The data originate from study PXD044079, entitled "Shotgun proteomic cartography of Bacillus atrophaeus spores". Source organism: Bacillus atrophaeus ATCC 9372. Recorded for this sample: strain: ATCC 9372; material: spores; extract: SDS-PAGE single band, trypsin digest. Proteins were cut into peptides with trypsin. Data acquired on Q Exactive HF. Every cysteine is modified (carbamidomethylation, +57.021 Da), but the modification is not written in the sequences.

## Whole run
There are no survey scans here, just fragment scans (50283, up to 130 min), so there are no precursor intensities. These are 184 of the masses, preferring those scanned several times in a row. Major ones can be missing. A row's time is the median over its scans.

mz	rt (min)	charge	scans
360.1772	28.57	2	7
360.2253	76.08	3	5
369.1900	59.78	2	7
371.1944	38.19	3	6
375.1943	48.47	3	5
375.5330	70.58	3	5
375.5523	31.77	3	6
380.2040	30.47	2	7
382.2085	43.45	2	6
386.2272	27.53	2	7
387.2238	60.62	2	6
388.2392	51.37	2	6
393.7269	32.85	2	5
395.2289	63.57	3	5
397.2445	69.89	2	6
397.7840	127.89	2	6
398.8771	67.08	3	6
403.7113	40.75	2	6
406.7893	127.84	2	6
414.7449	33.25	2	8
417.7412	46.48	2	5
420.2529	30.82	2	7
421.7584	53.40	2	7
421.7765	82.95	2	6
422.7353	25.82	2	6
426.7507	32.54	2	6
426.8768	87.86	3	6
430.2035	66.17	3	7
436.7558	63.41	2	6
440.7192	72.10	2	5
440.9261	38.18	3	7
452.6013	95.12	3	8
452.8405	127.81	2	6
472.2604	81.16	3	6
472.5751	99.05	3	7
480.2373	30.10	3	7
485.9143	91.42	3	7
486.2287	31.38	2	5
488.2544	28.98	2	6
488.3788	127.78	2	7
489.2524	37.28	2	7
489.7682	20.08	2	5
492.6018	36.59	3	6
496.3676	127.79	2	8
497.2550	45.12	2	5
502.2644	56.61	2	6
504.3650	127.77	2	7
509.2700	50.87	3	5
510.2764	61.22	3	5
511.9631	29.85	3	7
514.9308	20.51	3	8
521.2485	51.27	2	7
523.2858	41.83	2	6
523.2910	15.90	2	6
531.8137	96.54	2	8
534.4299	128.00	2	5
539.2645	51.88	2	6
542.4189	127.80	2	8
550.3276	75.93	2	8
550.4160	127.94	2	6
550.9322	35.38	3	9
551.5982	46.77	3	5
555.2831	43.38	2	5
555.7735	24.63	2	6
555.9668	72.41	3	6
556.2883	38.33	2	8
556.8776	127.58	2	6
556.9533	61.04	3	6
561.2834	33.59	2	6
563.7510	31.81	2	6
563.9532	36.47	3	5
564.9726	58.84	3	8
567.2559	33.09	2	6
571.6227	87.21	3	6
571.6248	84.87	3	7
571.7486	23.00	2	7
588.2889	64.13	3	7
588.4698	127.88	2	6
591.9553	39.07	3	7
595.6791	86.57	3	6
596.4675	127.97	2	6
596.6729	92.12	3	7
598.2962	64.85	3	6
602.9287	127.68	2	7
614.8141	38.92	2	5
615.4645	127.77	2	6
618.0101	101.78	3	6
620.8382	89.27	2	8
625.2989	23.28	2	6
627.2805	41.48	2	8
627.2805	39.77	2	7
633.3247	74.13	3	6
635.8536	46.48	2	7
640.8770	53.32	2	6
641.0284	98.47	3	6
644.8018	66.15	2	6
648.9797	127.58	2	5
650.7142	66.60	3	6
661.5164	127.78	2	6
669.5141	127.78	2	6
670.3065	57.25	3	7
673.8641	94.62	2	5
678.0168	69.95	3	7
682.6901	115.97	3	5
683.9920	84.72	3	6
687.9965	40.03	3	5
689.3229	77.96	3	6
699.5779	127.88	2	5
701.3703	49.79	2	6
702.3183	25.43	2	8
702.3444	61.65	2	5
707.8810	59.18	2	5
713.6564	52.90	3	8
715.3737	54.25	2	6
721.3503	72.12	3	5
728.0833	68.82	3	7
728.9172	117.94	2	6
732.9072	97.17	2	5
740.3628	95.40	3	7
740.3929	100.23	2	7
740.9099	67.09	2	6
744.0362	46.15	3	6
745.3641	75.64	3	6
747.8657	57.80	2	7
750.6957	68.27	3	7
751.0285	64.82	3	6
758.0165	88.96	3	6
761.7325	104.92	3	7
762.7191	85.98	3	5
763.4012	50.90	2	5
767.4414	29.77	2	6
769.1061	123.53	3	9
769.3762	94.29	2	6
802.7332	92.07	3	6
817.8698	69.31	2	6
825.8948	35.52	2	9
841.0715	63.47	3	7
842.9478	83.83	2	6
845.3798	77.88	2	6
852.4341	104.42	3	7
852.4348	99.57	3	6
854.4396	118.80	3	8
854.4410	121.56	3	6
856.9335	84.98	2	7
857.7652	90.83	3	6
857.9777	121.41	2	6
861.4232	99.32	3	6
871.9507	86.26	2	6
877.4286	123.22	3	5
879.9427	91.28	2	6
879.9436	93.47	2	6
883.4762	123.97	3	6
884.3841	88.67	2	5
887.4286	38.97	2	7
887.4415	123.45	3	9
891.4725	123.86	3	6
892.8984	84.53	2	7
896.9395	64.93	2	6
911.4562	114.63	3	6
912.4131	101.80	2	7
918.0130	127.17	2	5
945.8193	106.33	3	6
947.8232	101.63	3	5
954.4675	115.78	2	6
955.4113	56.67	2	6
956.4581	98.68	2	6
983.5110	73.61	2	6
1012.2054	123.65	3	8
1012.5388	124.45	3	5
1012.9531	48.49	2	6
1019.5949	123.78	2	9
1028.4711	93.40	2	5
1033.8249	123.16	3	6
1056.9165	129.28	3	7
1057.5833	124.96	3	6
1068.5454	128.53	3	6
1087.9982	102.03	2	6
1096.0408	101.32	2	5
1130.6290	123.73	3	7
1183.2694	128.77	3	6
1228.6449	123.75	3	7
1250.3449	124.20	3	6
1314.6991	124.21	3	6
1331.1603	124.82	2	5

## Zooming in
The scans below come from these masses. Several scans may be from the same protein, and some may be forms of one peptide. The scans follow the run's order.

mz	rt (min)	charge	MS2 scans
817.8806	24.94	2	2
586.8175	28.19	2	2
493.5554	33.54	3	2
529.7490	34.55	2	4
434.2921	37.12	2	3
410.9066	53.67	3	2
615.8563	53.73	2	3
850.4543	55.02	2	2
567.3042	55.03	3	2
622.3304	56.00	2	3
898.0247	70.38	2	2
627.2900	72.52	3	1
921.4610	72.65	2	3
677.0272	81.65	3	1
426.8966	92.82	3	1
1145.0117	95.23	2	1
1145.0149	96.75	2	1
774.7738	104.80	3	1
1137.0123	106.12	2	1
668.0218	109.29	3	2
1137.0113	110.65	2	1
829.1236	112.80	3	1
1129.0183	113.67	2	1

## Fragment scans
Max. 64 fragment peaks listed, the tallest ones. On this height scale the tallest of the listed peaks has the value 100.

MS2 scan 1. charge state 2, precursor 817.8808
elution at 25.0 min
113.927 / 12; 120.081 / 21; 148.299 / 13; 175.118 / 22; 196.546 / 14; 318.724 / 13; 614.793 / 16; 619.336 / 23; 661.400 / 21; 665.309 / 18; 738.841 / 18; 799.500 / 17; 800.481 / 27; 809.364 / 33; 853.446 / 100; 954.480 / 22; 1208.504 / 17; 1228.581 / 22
Top candidate: SAFTCNTPHGVCKR
Match probability: 99%
Other candidates: none close
Assignments: 175.118 (y(1)), 619.336 (y(5)), 853.446 (y(7)), 954.480 (y(8)), 1228.581 (y(10)), 614.793 (y(10)²⁺), 665.309 (y(11)²⁺), 738.841 (y(12)²⁺), 809.364 (precursor-NH3²⁺), 120.081 (imm F)

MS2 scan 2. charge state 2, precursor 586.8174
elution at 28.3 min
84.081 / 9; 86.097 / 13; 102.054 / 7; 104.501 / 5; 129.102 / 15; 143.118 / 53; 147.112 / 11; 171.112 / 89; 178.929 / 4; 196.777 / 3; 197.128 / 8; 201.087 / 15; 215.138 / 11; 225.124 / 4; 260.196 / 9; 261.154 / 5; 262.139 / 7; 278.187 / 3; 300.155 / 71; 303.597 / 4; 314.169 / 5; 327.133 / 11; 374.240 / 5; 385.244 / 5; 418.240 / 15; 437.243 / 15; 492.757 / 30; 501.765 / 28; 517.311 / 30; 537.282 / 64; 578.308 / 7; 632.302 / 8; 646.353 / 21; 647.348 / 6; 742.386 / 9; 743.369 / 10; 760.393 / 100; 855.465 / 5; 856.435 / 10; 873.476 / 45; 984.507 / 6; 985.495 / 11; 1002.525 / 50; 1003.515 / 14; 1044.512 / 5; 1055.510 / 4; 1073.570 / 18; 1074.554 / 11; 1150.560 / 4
Top candidate: VAEINEVRDK
Match probability: 99%
Other candidates: none close
Assignments: 147.112 (y(1)), 262.139 (y(2)), 418.240 (y(3)), 517.311 (y(4)), 646.353 (y(5)), 760.393 (y(6)), 873.476 (y(7)), 437.243 (y(7)²⁺), 1002.525 (y(8)), 501.765 (y(8)²⁺), 537.282 (y(9)²⁺), 171.112 (b(2)), 300.155 (b(3)), 129.102 (y(1)-H2O), 742.386 (y(6)-H2O), 743.369 (y(6)-NH3), 855.465 (y(7)-H2O), 984.507 (y(8)-H2O), 985.495 (y(8)-NH3), 492.757 (y(8)-H2O²⁺), 143.118 (a(2)), 578.308 (precursor-NH3²⁺), 201.087 (AE internal), 314.169 (AEI internal), 84.081 (imm K-NH3), 86.097 (imm L/I), 102.054 (imm E)

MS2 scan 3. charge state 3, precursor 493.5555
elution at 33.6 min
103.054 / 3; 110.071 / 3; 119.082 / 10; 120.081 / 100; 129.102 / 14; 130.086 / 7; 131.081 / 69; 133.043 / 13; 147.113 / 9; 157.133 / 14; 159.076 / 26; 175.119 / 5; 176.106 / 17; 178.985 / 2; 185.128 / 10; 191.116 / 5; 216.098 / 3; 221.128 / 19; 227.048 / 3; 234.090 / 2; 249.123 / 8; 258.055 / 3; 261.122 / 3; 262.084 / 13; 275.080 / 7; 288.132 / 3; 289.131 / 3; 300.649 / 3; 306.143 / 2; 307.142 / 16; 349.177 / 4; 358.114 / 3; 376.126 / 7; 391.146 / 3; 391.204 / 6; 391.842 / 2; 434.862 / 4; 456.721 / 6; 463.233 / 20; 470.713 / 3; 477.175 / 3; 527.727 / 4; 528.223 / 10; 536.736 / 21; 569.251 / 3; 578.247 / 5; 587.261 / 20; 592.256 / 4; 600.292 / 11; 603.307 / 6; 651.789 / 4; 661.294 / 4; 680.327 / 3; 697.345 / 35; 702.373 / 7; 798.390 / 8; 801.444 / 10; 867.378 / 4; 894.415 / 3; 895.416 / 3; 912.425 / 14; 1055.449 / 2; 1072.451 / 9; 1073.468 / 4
Against scan 1, the neutral mass is about 156.10 Da lighter. Shifted by that mass, divided by the ion's charge: that scan's y(5) to 463.233 (y(4) here), y(7) to 697.345 (y(6) here), y(8) to 798.390 (y(7) here), y(10)²⁺ to 536.736 (y(9)²⁺ here), y(11)²⁺ to 587.261 (y(10)²⁺ here).
Top candidate: SAFTCNTPHGVCK
Match probability: 99%
Other candidates: none close
Assignments: 147.113 (y(1)), 307.142 (y(2)), 463.233 (y(4)), 600.292 (y(5)), 300.649 (y(5)²⁺), 697.345 (y(6)), 349.177 (y(6)²⁺), 798.390 (y(7)), 456.721 (y(8)²⁺), 536.736 (y(9)²⁺), 587.261 (y(10)²⁺), 391.842 (y(10)³⁺), 159.076 (b(2)), 306.143 (b(3)), 129.102 (y(1)-H2O), 130.086 (y(1)-NH3), 289.131 (y(2)-H2O), 895.416 (y(8)-NH3), 527.727 (y(9)-H2O²⁺), 651.789 (y(11)-H2O²⁺), 288.132 (b(3)-H2O), 528.223 (b(10)-H2O²⁺), 578.247 (b(11)-NH3²⁺), 131.081 (a(2)), 216.098 (NT internal), 221.128 (FT-CO internal), 234.090 (TC-CO internal), 249.123 (FT internal), 262.084 (TC internal), 275.080 (CN internal), 376.126 (TCN internal), 477.175 (TCNT internal), 110.071 (imm H), 120.081 (imm F), 133.043 (imm C(cam))

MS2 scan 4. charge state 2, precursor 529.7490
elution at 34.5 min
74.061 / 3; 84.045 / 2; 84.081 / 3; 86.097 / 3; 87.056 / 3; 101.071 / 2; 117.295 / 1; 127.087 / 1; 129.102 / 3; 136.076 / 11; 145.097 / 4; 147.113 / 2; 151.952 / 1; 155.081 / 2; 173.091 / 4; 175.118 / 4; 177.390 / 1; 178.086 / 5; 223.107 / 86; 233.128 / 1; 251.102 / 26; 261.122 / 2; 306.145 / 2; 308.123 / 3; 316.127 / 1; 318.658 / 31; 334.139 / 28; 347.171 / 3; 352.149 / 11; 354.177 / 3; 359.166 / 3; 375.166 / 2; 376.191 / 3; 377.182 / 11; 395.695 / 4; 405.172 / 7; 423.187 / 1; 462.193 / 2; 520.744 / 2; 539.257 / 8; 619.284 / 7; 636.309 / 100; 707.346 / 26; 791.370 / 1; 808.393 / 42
Top candidate: SYTAPYNSR
Match probability: 99%
Other candidates: none close
Assignments: 175.118 (y(1)), 376.191 (y(3)), 539.257 (y(4)), 636.309 (y(5)), 318.658 (y(5)²⁺), 707.346 (y(6)), 354.177 (y(6)²⁺), 808.393 (y(7)), 251.102 (b(2)), 352.149 (b(3)), 423.187 (b(4)), 359.166 (y(3)-NH3), 619.284 (y(5)-NH3), 791.370 (y(7)-NH3), 395.695 (y(7)-H2O²⁺), 334.139 (b(3)-H2O), 405.172 (b(4)-H2O), 223.107 (a(2)), 520.744 (precursor-H2O²⁺), 145.097 (TA-CO internal), 155.081 (TA-H2O internal), 173.091 (TA internal), 233.128 (PY-CO internal), 261.122 (PY internal), 375.166 (PYN internal), 74.061 (imm T), 87.056 (imm N), 136.076 (imm Y)

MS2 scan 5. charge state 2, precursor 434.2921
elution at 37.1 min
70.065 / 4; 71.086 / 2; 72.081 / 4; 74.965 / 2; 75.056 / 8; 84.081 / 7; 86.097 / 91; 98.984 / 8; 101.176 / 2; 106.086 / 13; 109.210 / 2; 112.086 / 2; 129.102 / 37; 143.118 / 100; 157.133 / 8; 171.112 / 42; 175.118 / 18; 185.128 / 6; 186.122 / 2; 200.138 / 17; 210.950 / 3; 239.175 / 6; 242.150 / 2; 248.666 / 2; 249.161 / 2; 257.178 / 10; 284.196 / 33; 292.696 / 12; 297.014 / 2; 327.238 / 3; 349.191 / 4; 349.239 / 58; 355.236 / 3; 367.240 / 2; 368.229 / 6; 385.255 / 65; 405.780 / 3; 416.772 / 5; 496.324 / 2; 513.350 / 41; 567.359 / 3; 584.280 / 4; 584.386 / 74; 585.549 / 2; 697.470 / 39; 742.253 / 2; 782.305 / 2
Top candidate: GILAKPLR
Match probability: 99%
Other candidates: none close
Assignments: 175.118 (y(1)), 385.255 (y(3)), 513.350 (y(4)), 257.178 (y(4)²⁺), 584.386 (y(5)), 292.696 (y(5)²⁺), 697.470 (y(6)), 349.239 (y(6)²⁺), 405.780 (y(7)²⁺), 171.112 (b(2)), 284.196 (b(3)), 355.236 (b(4)), 368.229 (y(3)-NH3), 496.324 (y(4)-NH3), 248.666 (y(4)-NH3²⁺), 567.359 (y(5)-NH3), 143.118 (a(2)), 327.238 (a(4)), 157.133 (LA-CO internal), 185.128 (LA internal), 200.138 (AK internal), 70.065 (imm P), 84.081 (imm K-NH3), 86.097 (imm L/I), 112.086 (imm R-NH3)

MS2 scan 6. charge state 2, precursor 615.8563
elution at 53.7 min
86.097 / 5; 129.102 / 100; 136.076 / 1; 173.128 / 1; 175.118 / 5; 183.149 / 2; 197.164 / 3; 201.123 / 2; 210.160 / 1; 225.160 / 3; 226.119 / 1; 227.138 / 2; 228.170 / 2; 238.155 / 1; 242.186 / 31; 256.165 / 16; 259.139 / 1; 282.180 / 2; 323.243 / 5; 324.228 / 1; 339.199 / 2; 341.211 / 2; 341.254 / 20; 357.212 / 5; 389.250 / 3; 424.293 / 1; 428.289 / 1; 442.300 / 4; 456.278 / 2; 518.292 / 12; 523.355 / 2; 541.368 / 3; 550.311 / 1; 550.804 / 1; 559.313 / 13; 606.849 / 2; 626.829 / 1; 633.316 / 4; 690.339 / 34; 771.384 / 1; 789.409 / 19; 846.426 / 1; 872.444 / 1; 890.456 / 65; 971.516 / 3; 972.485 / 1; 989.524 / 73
Top candidate: LKVTVGDEITR
Match probability: 99%
Other candidates: none close
Assignments: 175.118 (y(1)), 389.250 (y(3)), 518.292 (y(4)), 633.316 (y(5)), 690.339 (y(6)), 789.409 (y(7)), 890.456 (y(8)), 989.524 (y(9)), 559.313 (y(10)²⁺), 242.186 (b(2)), 341.254 (b(3)), 442.300 (b(4)), 541.368 (b(5)), 357.212 (b(7)²⁺), 259.139 (y(2)-NH3), 872.444 (y(8)-H2O), 971.516 (y(9)-H2O), 550.311 (y(10)-H2O²⁺), 550.804 (y(10)-NH3²⁺), 225.160 (b(2)-NH3), 323.243 (b(3)-H2O), 324.228 (b(3)-NH3), 424.293 (b(4)-H2O), 523.355 (b(5)-H2O), 606.849 (precursor-H2O²⁺), 173.128 (VT-CO internal), 201.123 (VT internal), 228.170 (KV internal), 428.289 (KVTV internal), 86.097 (imm L/I)

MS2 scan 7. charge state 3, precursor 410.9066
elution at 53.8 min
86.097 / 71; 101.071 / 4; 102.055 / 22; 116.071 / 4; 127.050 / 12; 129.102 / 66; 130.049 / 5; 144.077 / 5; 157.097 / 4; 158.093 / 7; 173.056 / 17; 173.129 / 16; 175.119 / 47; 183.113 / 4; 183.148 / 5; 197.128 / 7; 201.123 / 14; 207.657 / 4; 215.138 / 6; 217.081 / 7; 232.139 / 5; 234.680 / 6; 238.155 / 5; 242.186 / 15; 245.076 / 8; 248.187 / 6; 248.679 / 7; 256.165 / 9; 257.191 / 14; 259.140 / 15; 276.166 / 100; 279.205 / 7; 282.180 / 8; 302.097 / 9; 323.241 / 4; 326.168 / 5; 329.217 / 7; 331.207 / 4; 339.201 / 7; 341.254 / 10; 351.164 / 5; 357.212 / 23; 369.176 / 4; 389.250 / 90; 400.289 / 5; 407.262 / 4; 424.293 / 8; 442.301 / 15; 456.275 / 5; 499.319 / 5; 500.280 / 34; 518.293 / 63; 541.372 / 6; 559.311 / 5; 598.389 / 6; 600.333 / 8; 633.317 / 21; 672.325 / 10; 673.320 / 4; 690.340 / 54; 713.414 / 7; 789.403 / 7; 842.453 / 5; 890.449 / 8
Same neutral mass as scan 6, at another charge and at about the same time. Recurring here: that scan's y(1), y(3), y(4), y(5), y(6), y(7), y(8) and y(10)²⁺.
Top candidate: LKVTVGDEITR
Match probability: 99%
Other candidates: none close
Assignments: 175.119 (y(1)), 276.166 (y(2)), 389.250 (y(3)), 518.293 (y(4)), 633.317 (y(5)), 690.340 (y(6)), 789.403 (y(7)), 890.449 (y(8)), 559.311 (y(10)²⁺), 242.186 (b(2)), 341.254 (b(3)), 442.301 (b(4)), 541.372 (b(5)), 598.389 (b(6)), 713.414 (b(7)), 357.212 (b(7)²⁺), 842.453 (b(8)), 158.093 (y(1)-NH3), 259.140 (y(2)-NH3), 500.280 (y(4)-H2O), 672.325 (y(6)-H2O), 673.320 (y(6)-NH3), 323.241 (b(3)-H2O), 424.293 (b(4)-H2O), 129.102 (VG-CO internal), 157.097 (VG internal), 173.056 (GD internal), 173.129 (VT-CO internal), 183.113 (VT-H2O internal), 197.128 (IT-H2O internal), 201.123 (VT internal), 215.138 (IT internal), 217.081 (DE-CO internal), 245.076 (DE internal), 302.097 (GDE internal), 329.217 (KVT internal), 86.097 (imm L/I), 102.055 (imm E)

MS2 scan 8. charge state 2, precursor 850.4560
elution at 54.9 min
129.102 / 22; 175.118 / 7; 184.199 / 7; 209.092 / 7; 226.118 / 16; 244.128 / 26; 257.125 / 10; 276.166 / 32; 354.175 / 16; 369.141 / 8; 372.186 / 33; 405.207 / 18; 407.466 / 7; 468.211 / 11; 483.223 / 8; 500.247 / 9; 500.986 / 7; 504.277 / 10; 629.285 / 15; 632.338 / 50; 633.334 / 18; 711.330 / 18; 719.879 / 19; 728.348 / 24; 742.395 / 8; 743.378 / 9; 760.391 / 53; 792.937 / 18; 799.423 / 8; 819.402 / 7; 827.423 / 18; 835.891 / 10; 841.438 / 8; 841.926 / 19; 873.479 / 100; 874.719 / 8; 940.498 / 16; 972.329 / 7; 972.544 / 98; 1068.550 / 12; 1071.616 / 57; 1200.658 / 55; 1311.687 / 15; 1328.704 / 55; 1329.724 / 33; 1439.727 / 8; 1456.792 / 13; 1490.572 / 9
Top candidate: DKQQEVVIQGAVETR
Match probability: 99%
Other candidates: none close
Assignments: 175.118 (y(1)), 276.166 (y(2)), 405.207 (y(3)), 504.277 (y(4)), 632.338 (y(6)), 760.391 (y(7)), 873.479 (y(8)), 972.544 (y(9)), 1071.616 (y(10)), 1200.658 (y(11)), 1328.704 (y(12)), 1456.792 (y(13)), 792.937 (y(14)²⁺), 244.128 (b(2)), 372.186 (b(3)), 500.247 (b(4)), 629.285 (b(5)), 728.348 (b(6)), 827.423 (b(7)), 940.498 (b(8)), 1068.550 (b(9)), 742.395 (y(7)-H2O), 743.378 (y(7)-NH3), 1311.687 (y(12)-NH3), 1439.727 (y(13)-NH3), 719.879 (y(13)-H2O²⁺), 226.118 (b(2)-H2O), 354.175 (b(3)-H2O), 483.223 (b(4)-NH3), 711.330 (b(6)-NH3), 841.438 (precursor-H2O²⁺), 841.926 (precursor-NH3²⁺), 257.125 (QQ internal)

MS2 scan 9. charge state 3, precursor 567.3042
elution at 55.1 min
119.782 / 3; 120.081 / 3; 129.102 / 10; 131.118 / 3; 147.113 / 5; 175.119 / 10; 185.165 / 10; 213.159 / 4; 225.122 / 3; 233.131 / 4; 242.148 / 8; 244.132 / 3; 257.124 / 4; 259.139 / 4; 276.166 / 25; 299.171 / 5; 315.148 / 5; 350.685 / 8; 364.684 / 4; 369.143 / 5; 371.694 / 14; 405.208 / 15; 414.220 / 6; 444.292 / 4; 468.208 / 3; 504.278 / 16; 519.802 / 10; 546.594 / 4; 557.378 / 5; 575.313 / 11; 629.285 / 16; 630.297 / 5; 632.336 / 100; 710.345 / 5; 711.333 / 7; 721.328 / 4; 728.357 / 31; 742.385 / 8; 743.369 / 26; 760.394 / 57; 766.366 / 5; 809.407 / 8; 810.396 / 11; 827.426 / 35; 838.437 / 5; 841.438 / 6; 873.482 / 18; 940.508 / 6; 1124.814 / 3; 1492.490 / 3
The same neutral mass as scan 8, in a different charge state and at about the same time. The peaks in common include scan 8's b(8), y(1), y(2), y(3), y(4), y(6), y(7) and y(8).
Top candidate: DKQQEVVIQGAVETR
Match probability: 98%
Other candidates: none close
Assignments: 175.119 (y(1)), 276.166 (y(2)), 405.208 (y(3)), 504.278 (y(4)), 575.313 (y(5)), 632.336 (y(6)), 760.394 (y(7)), 873.482 (y(8)), 244.132 (b(2)), 629.285 (b(5)), 315.148 (b(5)²⁺), 728.357 (b(6)), 364.684 (b(6)²⁺), 827.426 (b(7)), 414.220 (b(7)²⁺), 940.508 (b(8)), 259.139 (y(2)-NH3), 742.385 (y(7)-H2O), 743.369 (y(7)-NH3), 371.694 (y(7)-H2O²⁺), 710.345 (b(6)-H2O), 711.333 (b(6)-NH3), 809.407 (b(7)-H2O), 810.396 (b(7)-NH3), 185.165 (VI-CO internal), 213.159 (VI internal), 242.148 (IQ internal), 257.124 (QQ internal), 299.171 (IQG internal)

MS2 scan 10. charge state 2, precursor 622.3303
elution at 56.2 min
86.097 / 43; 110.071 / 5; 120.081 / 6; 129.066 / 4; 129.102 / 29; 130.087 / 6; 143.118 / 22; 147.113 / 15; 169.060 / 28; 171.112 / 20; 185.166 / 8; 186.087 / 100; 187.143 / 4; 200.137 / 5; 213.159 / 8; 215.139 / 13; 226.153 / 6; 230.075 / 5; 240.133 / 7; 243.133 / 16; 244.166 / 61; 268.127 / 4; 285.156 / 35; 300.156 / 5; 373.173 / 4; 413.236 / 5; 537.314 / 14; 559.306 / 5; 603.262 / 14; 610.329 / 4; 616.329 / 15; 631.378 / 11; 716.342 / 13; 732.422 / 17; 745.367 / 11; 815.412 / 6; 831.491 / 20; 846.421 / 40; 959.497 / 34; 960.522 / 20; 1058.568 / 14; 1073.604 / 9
Top candidate: GQVLTEGSIDPK
Match probability: 99%
Other candidates: none close
Assignments: 147.113 (y(1)), 244.166 (y(2)), 559.306 (y(5)), 616.329 (y(6)), 745.367 (y(7)), 846.421 (y(8)), 959.497 (y(9)), 1058.568 (y(10)), 186.087 (b(2)), 285.156 (b(3)), 129.102 (y(1)-H2O), 130.087 (y(1)-NH3), 226.153 (y(2)-H2O), 300.156 (y(6)-NH3²⁺), 169.060 (b(2)-NH3), 268.127 (b(3)-NH3), 610.329 (b(6)-H2O), 185.166 (VL-CO internal), 187.143 (LT-CO internal), 213.159 (VL internal), 215.139 (LT internal), 373.173 (GSID internal), 86.097 (imm L/I)

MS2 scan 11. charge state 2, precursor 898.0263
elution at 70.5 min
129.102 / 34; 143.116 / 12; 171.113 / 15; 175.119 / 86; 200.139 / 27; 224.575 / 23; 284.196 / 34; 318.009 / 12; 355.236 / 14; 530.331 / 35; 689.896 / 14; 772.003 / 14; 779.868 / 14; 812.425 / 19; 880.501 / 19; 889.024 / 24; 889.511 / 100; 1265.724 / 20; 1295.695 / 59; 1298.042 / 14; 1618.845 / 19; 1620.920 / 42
Relative to scan 5, this peptide measures about 927.47 Da heavier. The peaks in common include that scan's b(2), b(3), b(4) and y(1).
Top candidate: GILAKPLREGTEIIER
Match probability: 90%
Other candidates: none close
Assignments: 175.119 (y(1)), 530.331 (y(4)), 171.113 (b(2)), 284.196 (b(3)), 355.236 (b(4)), 1265.724 (b(12)), 1620.920 (b(15)), 1295.695 (y(11)-NH3), 143.116 (a(2)), 889.024 (precursor-H2O²⁺), 889.511 (precursor-NH3²⁺), 200.139 (AK internal)

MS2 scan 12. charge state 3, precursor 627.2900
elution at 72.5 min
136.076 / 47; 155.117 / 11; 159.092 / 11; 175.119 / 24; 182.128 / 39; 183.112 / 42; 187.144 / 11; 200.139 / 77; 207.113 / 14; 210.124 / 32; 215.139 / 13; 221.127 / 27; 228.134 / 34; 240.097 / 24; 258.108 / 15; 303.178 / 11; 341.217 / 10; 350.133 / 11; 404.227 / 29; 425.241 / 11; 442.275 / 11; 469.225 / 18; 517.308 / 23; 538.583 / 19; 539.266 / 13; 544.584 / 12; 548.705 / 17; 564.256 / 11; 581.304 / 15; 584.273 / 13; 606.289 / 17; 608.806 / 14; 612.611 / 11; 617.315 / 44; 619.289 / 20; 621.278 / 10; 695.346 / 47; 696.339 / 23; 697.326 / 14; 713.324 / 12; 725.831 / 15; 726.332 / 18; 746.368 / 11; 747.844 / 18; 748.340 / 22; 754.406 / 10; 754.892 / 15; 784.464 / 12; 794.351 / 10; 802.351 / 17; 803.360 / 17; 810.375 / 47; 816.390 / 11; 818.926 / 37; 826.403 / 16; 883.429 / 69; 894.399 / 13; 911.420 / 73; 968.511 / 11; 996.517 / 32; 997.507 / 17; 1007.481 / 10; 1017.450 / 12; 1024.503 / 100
Top candidate: TFHTGGVAGDDITQGLPR with a calcium ion in place of two protons (+37.947 Da) (unlocalised)
Match probability: 40%
Other candidates: none close
Assignments: 175.119 (y(1)), 442.275 (y(4)), 784.464 (y(7)), 469.225 (y(8)²⁺), 697.326 (y(14)²⁺), 747.844 (y(15)²⁺), 816.390 (y(16)²⁺), 544.584 (y(16)³⁺), 548.705 (b(11)²⁺), 810.375 (b(9)-H2O), 221.127 (a(2)), 621.278 (precursor-H2O³⁺), 748.340 (y(15)²⁺ iso1)

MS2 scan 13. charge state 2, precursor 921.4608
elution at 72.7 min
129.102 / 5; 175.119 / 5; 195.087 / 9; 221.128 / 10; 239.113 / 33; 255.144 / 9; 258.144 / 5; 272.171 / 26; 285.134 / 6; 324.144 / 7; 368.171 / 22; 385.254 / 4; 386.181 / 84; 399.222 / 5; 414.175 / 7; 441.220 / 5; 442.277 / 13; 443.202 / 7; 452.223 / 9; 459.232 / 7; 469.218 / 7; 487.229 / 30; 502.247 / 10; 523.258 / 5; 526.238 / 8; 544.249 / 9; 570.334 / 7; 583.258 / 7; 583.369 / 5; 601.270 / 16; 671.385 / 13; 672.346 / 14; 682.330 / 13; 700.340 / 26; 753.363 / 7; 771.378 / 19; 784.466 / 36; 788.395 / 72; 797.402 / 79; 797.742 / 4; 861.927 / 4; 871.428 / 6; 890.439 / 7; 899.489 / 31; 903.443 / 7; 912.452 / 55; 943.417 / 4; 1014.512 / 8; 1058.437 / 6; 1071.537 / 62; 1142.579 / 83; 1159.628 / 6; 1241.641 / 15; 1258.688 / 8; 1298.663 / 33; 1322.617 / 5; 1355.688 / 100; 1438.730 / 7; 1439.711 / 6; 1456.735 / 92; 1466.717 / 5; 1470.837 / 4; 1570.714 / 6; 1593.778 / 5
Top candidate: TFHTGGVAGDDITQGLPR
Match probability: 99%
Other candidates: none close
Assignments: 175.119 (y(1)), 272.171 (y(2)), 385.254 (y(3)), 442.277 (y(4)), 570.334 (y(5)), 671.385 (y(6)), 784.466 (y(7)), 899.489 (y(8)), 1014.512 (y(9)), 1071.537 (y(10)), 1142.579 (y(11)), 1241.641 (y(12)), 1298.663 (y(13)), 1355.688 (y(14)), 1456.735 (y(15)), 1593.778 (y(16)), 797.402 (y(16)²⁺), 386.181 (b(3)), 487.229 (b(4)), 544.249 (b(5)), 601.270 (b(6)), 700.340 (b(7)), 771.378 (b(8)), 943.417 (b(10)), 1058.437 (b(11)), 255.144 (y(2)-NH3), 1438.730 (y(15)-H2O), 1439.711 (y(15)-NH3), 788.395 (y(16)-H2O²⁺), 861.927 (y(17)-H2O²⁺), 368.171 (b(3)-H2O), 469.218 (b(4)-H2O), 526.238 (b(5)-H2O), 583.258 (b(6)-H2O), 682.330 (b(7)-H2O), 753.363 (b(8)-H2O), 221.128 (a(2)), 459.232 (a(4)), 672.346 (a(7)), 912.452 (precursor-H2O²⁺), 239.113 (HT internal), 285.134 (FH internal), 443.202 (FHTG internal)

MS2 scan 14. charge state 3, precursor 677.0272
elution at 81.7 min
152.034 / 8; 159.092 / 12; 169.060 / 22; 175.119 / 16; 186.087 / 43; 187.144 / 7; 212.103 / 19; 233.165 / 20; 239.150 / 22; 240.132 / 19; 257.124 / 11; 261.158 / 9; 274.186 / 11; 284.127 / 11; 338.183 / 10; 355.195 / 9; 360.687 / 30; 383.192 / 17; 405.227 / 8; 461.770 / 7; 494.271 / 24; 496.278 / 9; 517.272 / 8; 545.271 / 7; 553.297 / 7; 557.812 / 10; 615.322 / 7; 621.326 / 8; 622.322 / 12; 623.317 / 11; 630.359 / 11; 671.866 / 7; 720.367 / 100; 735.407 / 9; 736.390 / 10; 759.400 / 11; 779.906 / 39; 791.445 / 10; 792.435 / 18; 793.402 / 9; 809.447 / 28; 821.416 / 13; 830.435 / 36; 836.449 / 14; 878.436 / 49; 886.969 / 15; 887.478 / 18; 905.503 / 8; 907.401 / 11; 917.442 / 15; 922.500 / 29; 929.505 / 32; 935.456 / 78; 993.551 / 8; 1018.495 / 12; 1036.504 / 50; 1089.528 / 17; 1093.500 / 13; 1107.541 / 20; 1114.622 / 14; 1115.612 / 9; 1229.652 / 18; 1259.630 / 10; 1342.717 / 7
Top candidate: GQATISEIDGKVAEINEVR
Match probability: 99%
Other candidates: none close
Assignments: 175.119 (y(1)), 274.186 (y(2)), 517.272 (y(4)), 630.359 (y(5)), 759.400 (y(6)), 830.435 (y(7)), 929.505 (y(8)), 1114.622 (y(10)), 557.812 (y(10)²⁺), 1229.652 (y(11)), 615.322 (y(11)²⁺), 1342.717 (y(12)), 671.866 (y(12)²⁺), 736.390 (y(13)²⁺), 779.906 (y(14)²⁺), 836.449 (y(15)²⁺), 886.969 (y(16)²⁺), 922.500 (y(17)²⁺), 186.087 (b(2)), 257.124 (b(3)), 878.436 (b(17)²⁺), 169.060 (b(2)-NH3), 887.478 (y(16)²⁺ iso1)
Probable co-eluting peptide: QKPDAVLGLATGGTPEGVYR (3+, m/z 677.03): 338.183 (y(2)), 494.271 (y(4)), 623.317 (y(5)), 720.367 (y(6)), 809.447 (b(8)), 821.416 (y(7)), 935.456 (y(9)), 1036.504 (y(10)), 1107.541 (y(11))

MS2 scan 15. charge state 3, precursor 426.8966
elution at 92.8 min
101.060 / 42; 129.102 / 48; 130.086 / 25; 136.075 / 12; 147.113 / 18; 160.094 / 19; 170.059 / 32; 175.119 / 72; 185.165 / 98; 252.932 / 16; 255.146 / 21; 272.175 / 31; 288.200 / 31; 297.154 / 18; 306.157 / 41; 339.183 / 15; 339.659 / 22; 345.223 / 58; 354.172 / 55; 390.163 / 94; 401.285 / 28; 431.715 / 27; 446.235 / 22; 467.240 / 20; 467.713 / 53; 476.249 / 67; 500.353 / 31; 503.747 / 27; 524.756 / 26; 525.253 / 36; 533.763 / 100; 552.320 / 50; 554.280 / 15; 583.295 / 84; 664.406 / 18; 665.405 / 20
Top candidate: LVDVAQDVIIR + a calcium ion in place of two protons (+37.947 Da) (site open)
Match probability: 90%
Other candidates: none close
Assignments: 175.119 (y(1)), 288.200 (y(2)), 401.285 (y(3)), 500.353 (y(4)), 476.249 (y(8)²⁺), 533.763 (y(9)²⁺), 583.295 (y(10)²⁺), 467.240 (y(8)-H2O²⁺), 524.756 (y(9)-H2O²⁺), 525.253 (y(9)-NH3²⁺), 185.165 (a(2))

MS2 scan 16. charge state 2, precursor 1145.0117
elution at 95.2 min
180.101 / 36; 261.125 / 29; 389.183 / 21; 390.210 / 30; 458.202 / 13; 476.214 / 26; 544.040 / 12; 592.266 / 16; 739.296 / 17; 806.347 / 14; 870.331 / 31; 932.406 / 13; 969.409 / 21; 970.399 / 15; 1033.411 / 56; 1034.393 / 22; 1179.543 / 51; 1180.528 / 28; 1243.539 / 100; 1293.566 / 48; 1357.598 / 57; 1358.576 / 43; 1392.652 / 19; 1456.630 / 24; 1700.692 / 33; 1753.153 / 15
Top candidate: LM[Oxidation]QSLDEVNPIYMM[Oxidation]SDSGAR
Match probability: 95%
Other candidates: none close
Assignments: 390.210 (y(4)), 592.266 (y(6)), 739.296 (y(7)), 870.331 (y(8)), 1033.411 (y(9)), 1243.539 (y(11)), 1357.598 (y(12)), 1456.630 (y(13)), 1700.692 (y(15)), 261.125 (b(2)), 389.183 (b(3)), 476.214 (b(4)), 806.347 (y(8)-CH4SO), 969.409 (y(9)-CH4SO), 1179.543 (y(11)-CH4SO), 1392.652 (y(13)-CH4SO), 458.202 (b(4)-H2O)

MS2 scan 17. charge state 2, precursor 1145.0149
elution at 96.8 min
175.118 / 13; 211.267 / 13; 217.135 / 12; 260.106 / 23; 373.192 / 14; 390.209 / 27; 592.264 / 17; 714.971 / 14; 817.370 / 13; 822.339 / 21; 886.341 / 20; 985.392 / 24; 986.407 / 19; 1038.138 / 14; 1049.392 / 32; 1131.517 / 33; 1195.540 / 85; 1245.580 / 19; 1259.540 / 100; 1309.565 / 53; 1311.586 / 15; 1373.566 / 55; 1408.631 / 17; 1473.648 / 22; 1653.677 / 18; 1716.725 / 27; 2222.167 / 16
Top candidate: LMQSLDEVNPIYM[Oxidation]M[Oxidation]SDSGAR
Match probability: 99%
Other candidates: none close
Assignments: 175.118 (y(1)), 390.209 (y(4)), 592.264 (y(6)), 886.341 (y(8)), 1049.392 (y(9)), 1259.540 (y(11)), 1373.566 (y(12)), 1716.725 (y(15)), 373.192 (b(3)), 817.370 (b(7)), 822.339 (y(8)-CH4SO), 1195.540 (y(11)-CH4SO), 217.135 (a(2)), 260.106 (MQ internal)

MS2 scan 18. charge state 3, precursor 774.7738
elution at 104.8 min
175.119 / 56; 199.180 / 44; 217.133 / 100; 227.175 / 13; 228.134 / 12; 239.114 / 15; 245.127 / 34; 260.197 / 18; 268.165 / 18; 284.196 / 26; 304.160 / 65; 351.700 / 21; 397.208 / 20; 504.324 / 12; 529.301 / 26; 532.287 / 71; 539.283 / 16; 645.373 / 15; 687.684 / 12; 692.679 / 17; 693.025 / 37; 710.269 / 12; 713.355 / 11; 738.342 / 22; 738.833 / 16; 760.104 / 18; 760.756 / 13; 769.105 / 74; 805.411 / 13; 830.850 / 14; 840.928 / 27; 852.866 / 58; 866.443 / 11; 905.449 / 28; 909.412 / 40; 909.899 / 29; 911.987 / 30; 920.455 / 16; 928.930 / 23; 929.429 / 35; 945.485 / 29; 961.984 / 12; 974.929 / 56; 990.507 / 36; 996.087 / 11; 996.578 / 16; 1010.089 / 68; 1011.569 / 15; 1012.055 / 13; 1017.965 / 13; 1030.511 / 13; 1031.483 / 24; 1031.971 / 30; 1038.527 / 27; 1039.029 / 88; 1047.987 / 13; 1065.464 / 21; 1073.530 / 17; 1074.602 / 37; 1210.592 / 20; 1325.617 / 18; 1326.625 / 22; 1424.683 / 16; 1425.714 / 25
Top candidate: GILAKPLREGTEIIERLEER
Match probability: 90%
Other candidates: none close
Assignments: 175.119 (y(1)), 304.160 (y(2)), 351.700 (y(5)²⁺), 529.301 (y(8)²⁺), 284.196 (b(3)), 1010.089 (b(18)²⁺), 1074.602 (b(19)²⁺), 911.987 (y(15)-NH3²⁺), 769.105 (precursor-NH3³⁺)

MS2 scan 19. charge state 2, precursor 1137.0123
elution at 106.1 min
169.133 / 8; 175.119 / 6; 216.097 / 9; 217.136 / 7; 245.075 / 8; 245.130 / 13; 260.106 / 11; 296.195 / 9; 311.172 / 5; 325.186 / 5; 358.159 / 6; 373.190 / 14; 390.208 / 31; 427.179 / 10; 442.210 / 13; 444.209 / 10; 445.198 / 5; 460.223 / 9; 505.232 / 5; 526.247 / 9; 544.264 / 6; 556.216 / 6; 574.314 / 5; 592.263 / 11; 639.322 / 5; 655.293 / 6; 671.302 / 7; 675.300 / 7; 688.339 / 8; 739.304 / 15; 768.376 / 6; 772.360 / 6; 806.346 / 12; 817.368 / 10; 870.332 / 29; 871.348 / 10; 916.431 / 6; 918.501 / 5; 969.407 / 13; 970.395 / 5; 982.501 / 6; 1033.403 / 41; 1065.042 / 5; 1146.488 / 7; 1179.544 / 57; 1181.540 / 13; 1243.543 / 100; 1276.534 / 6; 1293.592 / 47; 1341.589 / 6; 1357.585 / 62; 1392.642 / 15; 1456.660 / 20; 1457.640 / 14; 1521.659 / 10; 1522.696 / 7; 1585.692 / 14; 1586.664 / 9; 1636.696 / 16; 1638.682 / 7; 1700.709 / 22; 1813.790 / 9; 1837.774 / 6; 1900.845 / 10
Against scan 16, the neutral mass is about 16.00 Da lighter. The peaks in common include scan 16's y(6), y(7), y(8), y(9), y(11), y(12), y(13) and y(15). Shifted by that mass: that scan's b(2) to 245.130, b(3) to 373.190, b(4) to 460.223.
Top candidate: LMQSLDEVNPIYMM[Oxidation]SDSGAR
Match probability: 98%
Other candidates: none close
Assignments: 175.119 (y(1)), 390.208 (y(4)), 505.232 (y(5)), 592.263 (y(6)), 739.304 (y(7)), 870.332 (y(8)), 1033.403 (y(9)), 1146.488 (y(10)), 1243.543 (y(11)), 1357.585 (y(12)), 1456.660 (y(13)), 1585.692 (y(14)), 1700.709 (y(15)), 1813.790 (y(16)), 1900.845 (y(17)), 245.130 (b(2)), 373.190 (b(3)), 460.223 (b(4)), 688.339 (b(6)), 817.368 (b(7)), 916.431 (b(8)), 675.300 (y(7)-CH4SO), 806.346 (y(8)-CH4SO), 969.407 (y(9)-CH4SO), 1179.544 (y(11)-CH4SO), 1293.592 (y(12)-CH4SO), 442.210 (b(4)-H2O), 671.302 (b(6)-NH3), 217.136 (a(2)), 216.097 (QS internal), 245.075 (DE internal), 260.106 (MQ internal), 311.172 (VNP internal), 325.186 (NPI internal), 358.159 (LDE internal), 444.209 (QSLD internal)

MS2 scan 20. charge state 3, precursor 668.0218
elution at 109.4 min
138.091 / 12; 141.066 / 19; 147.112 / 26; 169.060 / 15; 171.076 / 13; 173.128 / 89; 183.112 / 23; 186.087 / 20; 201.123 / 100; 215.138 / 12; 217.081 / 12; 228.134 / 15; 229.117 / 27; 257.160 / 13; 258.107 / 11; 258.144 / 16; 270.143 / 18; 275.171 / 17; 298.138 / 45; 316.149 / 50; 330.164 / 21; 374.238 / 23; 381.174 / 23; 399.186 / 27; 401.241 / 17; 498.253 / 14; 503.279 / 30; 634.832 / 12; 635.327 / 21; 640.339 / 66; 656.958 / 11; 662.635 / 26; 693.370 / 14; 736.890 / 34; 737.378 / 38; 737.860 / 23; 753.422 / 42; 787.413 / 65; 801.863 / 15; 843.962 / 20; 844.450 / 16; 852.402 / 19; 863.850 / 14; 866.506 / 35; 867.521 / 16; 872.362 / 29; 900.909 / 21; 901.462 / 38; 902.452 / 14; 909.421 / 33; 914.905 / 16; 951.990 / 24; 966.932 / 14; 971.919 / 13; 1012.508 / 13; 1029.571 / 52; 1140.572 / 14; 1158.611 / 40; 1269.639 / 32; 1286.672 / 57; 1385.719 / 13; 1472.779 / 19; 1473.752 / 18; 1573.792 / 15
Top candidate: VTDITSVQEYLLHEVQK
Match probability: 99%
Other candidates: none close
Assignments: 147.112 (y(1)), 275.171 (y(2)), 138.091 (y(2)²⁺), 374.238 (y(3)), 503.279 (y(4)), 640.339 (y(5)), 753.422 (y(6)), 866.506 (y(7)), 1029.571 (y(8)), 1158.611 (y(9)), 1286.672 (y(10)), 693.370 (y(11)²⁺), 1472.779 (y(12)), 736.890 (y(12)²⁺), 787.413 (y(13)²⁺), 843.962 (y(14)²⁺), 901.462 (y(15)²⁺), 951.990 (y(16)²⁺), 201.123 (b(2)), 316.149 (b(3)), 257.160 (y(2)-H2O), 258.144 (y(2)-NH3), 1269.639 (y(10)-NH3), 634.832 (y(10)-H2O²⁺), 635.327 (y(10)-NH3²⁺), 183.112 (b(2)-H2O), 298.138 (b(3)-H2O), 173.128 (a(2)), 215.138 (IT internal), 217.081 (TD internal), 228.134 (VQ internal), 229.117 (DI internal), 258.107 (QE internal), 330.164 (TDI internal), 401.241 (ITSV internal)

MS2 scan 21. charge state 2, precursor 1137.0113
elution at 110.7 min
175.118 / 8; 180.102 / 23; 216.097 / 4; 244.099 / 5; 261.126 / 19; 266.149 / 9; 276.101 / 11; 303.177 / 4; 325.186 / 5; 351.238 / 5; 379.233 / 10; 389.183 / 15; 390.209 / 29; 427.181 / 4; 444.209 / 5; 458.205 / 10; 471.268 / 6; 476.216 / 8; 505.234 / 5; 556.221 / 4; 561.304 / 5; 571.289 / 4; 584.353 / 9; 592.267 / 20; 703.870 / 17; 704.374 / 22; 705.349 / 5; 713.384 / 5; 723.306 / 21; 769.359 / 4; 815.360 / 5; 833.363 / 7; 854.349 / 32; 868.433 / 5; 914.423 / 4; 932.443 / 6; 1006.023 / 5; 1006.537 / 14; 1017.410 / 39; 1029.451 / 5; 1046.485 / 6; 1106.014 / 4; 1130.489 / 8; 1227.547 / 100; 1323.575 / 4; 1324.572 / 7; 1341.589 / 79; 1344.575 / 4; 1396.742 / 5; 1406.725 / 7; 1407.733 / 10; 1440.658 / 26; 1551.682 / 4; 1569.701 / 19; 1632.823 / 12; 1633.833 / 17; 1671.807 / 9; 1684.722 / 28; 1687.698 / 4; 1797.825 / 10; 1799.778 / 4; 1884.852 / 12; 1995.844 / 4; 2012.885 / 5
Same precursor as scan 19, but 5 min later. A modification may sit on another residue here, which would move the fragments between the two sites. Shared peaks include scan 19's y(1), y(4), y(5) and y(6).
Top candidate: LM[Oxidation]QSLDEVNPIYMMSDSGAR
Match probability: 99%
Other candidates: none close
Assignments: 175.118 (y(1)), 303.177 (y(3)), 390.209 (y(4)), 505.234 (y(5)), 592.267 (y(6)), 723.306 (y(7)), 854.349 (y(8)), 1017.410 (y(9)), 1130.489 (y(10)), 1227.547 (y(11)), 1341.589 (y(12)), 1440.658 (y(13)), 1569.701 (y(14)), 1684.722 (y(15)), 1797.825 (y(16)), 1884.852 (y(17)), 2012.885 (y(18)), 261.126 (b(2)), 389.183 (b(3)), 476.216 (b(4)), 833.363 (b(7)), 932.443 (b(8)), 1046.485 (b(9)), 1323.575 (y(12)-H2O), 1324.572 (y(12)-NH3), 1551.682 (y(14)-H2O), 325.186 (b(3)-CH4SO), 458.205 (b(4)-H2O), 571.289 (b(5)-H2O), 815.360 (b(7)-H2O), 868.433 (b(8)-CH4SO), 914.423 (b(8)-H2O), 1029.451 (b(9)-NH3), 216.097 (QS internal), 276.101 (M[Oxidation]Q internal), 444.209 (QSLD internal)

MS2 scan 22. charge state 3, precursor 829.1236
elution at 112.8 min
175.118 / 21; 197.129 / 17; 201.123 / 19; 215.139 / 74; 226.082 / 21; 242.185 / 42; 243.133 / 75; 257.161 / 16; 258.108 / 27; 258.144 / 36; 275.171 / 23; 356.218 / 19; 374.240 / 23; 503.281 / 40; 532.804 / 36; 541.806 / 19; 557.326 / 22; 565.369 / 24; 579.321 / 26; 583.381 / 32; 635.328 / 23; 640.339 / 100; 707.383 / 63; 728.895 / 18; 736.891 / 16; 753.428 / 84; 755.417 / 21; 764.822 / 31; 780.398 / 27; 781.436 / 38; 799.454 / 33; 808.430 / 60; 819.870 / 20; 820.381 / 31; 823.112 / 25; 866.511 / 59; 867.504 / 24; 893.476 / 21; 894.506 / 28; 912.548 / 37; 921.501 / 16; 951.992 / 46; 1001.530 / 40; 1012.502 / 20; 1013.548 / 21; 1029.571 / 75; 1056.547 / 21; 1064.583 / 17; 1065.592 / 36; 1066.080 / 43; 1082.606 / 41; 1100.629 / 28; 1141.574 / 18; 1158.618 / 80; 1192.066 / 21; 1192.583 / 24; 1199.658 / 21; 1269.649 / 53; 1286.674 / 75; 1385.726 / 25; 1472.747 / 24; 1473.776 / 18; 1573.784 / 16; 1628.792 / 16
Against scan 20, this peptide measures about 483.31 Da heavier. The peaks in common include scan 20's y(5), y(6), y(7), y(8), y(9), y(10), y(12)²⁺ and y(16)²⁺. Moved by the same mass: that scan's b(3) to 799.454 (b(7) here).
Top candidate: ELLKVTDITSVQEYLLHEVQK
Match probability: 99%
Other candidates: none close
Assignments: 275.171 (y(2)), 374.240 (y(3)), 503.281 (y(4)), 640.339 (y(5)), 753.428 (y(6)), 866.511 (y(7)), 1029.571 (y(8)), 1158.618 (y(9)), 1286.674 (y(10)), 1385.726 (y(11)), 736.891 (y(12)²⁺), 951.992 (y(16)²⁺), 1001.530 (y(17)²⁺), 243.133 (b(2)), 356.218 (b(3)), 583.381 (b(5)), 799.454 (b(7)), 912.548 (b(8)), 1100.629 (b(10)), 728.895 (b(13)²⁺), 257.161 (y(2)-H2O), 258.144 (y(2)-NH3), 1141.574 (y(9)-NH3), 1269.649 (y(10)-NH3), 635.328 (y(10)-NH3²⁺), 565.369 (b(5)-H2O), 781.436 (b(7)-H2O), 1082.606 (b(10)-H2O), 541.806 (b(10)-H2O²⁺), 215.139 (a(2)), 823.112 (precursor-H2O³⁺), 201.123 (VT internal), 242.185 (LK internal), 258.108 (QE internal)

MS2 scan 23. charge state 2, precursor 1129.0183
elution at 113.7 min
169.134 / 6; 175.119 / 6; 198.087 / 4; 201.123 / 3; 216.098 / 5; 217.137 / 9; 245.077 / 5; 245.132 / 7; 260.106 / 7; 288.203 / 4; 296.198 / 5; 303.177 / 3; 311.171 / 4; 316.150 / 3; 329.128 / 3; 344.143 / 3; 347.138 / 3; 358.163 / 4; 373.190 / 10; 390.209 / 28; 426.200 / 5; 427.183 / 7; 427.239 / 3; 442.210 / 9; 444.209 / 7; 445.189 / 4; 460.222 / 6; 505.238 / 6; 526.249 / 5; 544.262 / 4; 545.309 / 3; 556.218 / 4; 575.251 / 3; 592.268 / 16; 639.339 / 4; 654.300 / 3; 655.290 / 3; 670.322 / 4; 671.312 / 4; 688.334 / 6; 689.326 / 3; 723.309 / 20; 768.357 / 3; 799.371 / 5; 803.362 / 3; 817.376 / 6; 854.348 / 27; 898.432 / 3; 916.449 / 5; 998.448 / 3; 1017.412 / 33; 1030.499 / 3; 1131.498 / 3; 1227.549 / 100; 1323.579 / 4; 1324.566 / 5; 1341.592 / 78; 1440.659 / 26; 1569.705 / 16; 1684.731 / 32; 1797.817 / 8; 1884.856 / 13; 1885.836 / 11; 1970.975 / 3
Relative to scan 21, this peptide measures about 15.99 Da lighter. Shared peaks include that scan's y(9), y(11), y(12), y(13), y(14), y(15), y(16) and y(17). Shifted by that mass: that scan's b(3) to 373.190, b(4) to 460.222, b(7) to 817.376, b(8) to 916.449.
Top candidate: LMQSLDEVNPIYMMSDSGAR
Match probability: 99%
Other candidates: none close
Assignments: 175.119 (y(1)), 303.177 (y(3)), 390.209 (y(4)), 505.238 (y(5)), 592.268 (y(6)), 723.309 (y(7)), 854.348 (y(8)), 1017.412 (y(9)), 1227.549 (y(11)), 1341.592 (y(12)), 1440.659 (y(13)), 1569.705 (y(14)), 1684.731 (y(15)), 1797.817 (y(16)), 1884.856 (y(17)), 245.132 (b(2)), 373.190 (b(3)), 460.222 (b(4)), 688.334 (b(6)), 817.376 (b(7)), 916.449 (b(8)), 1323.579 (y(12)-H2O), 1324.566 (y(12)-NH3), 998.448 (y(18)-NH3²⁺), 442.210 (b(4)-H2O), 670.322 (b(6)-H2O), 799.371 (b(7)-H2O), 898.432 (b(8)-H2O), 217.137 (a(2)), 198.087 (QS-H2O internal), 201.123 (SL internal), 216.098 (QS internal), 245.077 (DE internal), 260.106 (MQ internal), 311.171 (VNP internal), 316.150 (SLD internal), 329.128 (MQS-H2O internal), 344.143 (DEV internal), 347.138 (MQS internal), 358.163 (LDE internal), 444.209 (QSLD internal), 445.189 (SLDE internal)

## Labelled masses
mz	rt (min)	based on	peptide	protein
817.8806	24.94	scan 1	SAFTCNTPHGVCKR	rpoC
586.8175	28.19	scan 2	VAEINEVRDK	rpoC
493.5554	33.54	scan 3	SAFTCNTPHGVCK	rpoC
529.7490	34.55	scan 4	SYTAPYNSR	rpoC
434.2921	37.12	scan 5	GILAKPLR	rpoC
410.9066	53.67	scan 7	LKVTVGDEITR	rpoC
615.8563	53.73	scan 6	LKVTVGDEITR	rpoC
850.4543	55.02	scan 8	DKQQEVVIQGAVETR	rpoC
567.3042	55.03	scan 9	DKQQEVVIQGAVETR	rpoC
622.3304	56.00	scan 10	GQVLTEGSIDPK	rpoC
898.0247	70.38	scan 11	GILAKPLREGTEIIER	rpoC
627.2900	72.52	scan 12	TFHTGGVAGDDITQGLPR with a calcium ion in place of two protons (+37.947 Da) (unlocalised) (only a guess)	rpoC, if the peptide is right
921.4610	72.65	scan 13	TFHTGGVAGDDITQGLPR	rpoC
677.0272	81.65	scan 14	GQATISEIDGKVAEINEVR	rpoC
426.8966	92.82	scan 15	LVDVAQDVIIR with a calcium ion in place of two protons (+37.947 Da); the site is not settled	rpoC
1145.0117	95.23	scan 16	LM[Oxidation]QSLDEVNPIYMM[Oxidation]SDSGAR	rpoC
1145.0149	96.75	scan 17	LMQSLDEVNPIYM[Oxidation]M[Oxidation]SDSGAR	rpoC
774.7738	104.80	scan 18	GILAKPLREGTEIIERLEER	rpoC
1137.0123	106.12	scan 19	LMQSLDEVNPIYMM[Oxidation]SDSGAR	rpoC
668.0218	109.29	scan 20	VTDITSVQEYLLHEVQK	rpoC
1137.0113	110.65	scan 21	LM[Oxidation]QSLDEVNPIYMMSDSGAR	rpoC
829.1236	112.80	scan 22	ELLKVTDITSVQEYLLHEVQK	rpoC
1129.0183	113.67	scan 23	LMQSLDEVNPIYMMSDSGAR	rpoC

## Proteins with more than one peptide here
- Scans 1, 2, 3, 4, 5, 6, 7, 8, 9, 10, 11, 13, 14, 15, 16, 17, 18, 19, 20, 21, 22 and 23: 16 peptides of DNA-directed RNA polymerase subunit beta' (rpoC, A0ABM5M3F4). These scans cover residues 716-735, 804-814, 823-842, 888-901, 938-955 and 967-1053 of its 1199 residues. Scan 12 may belong here too.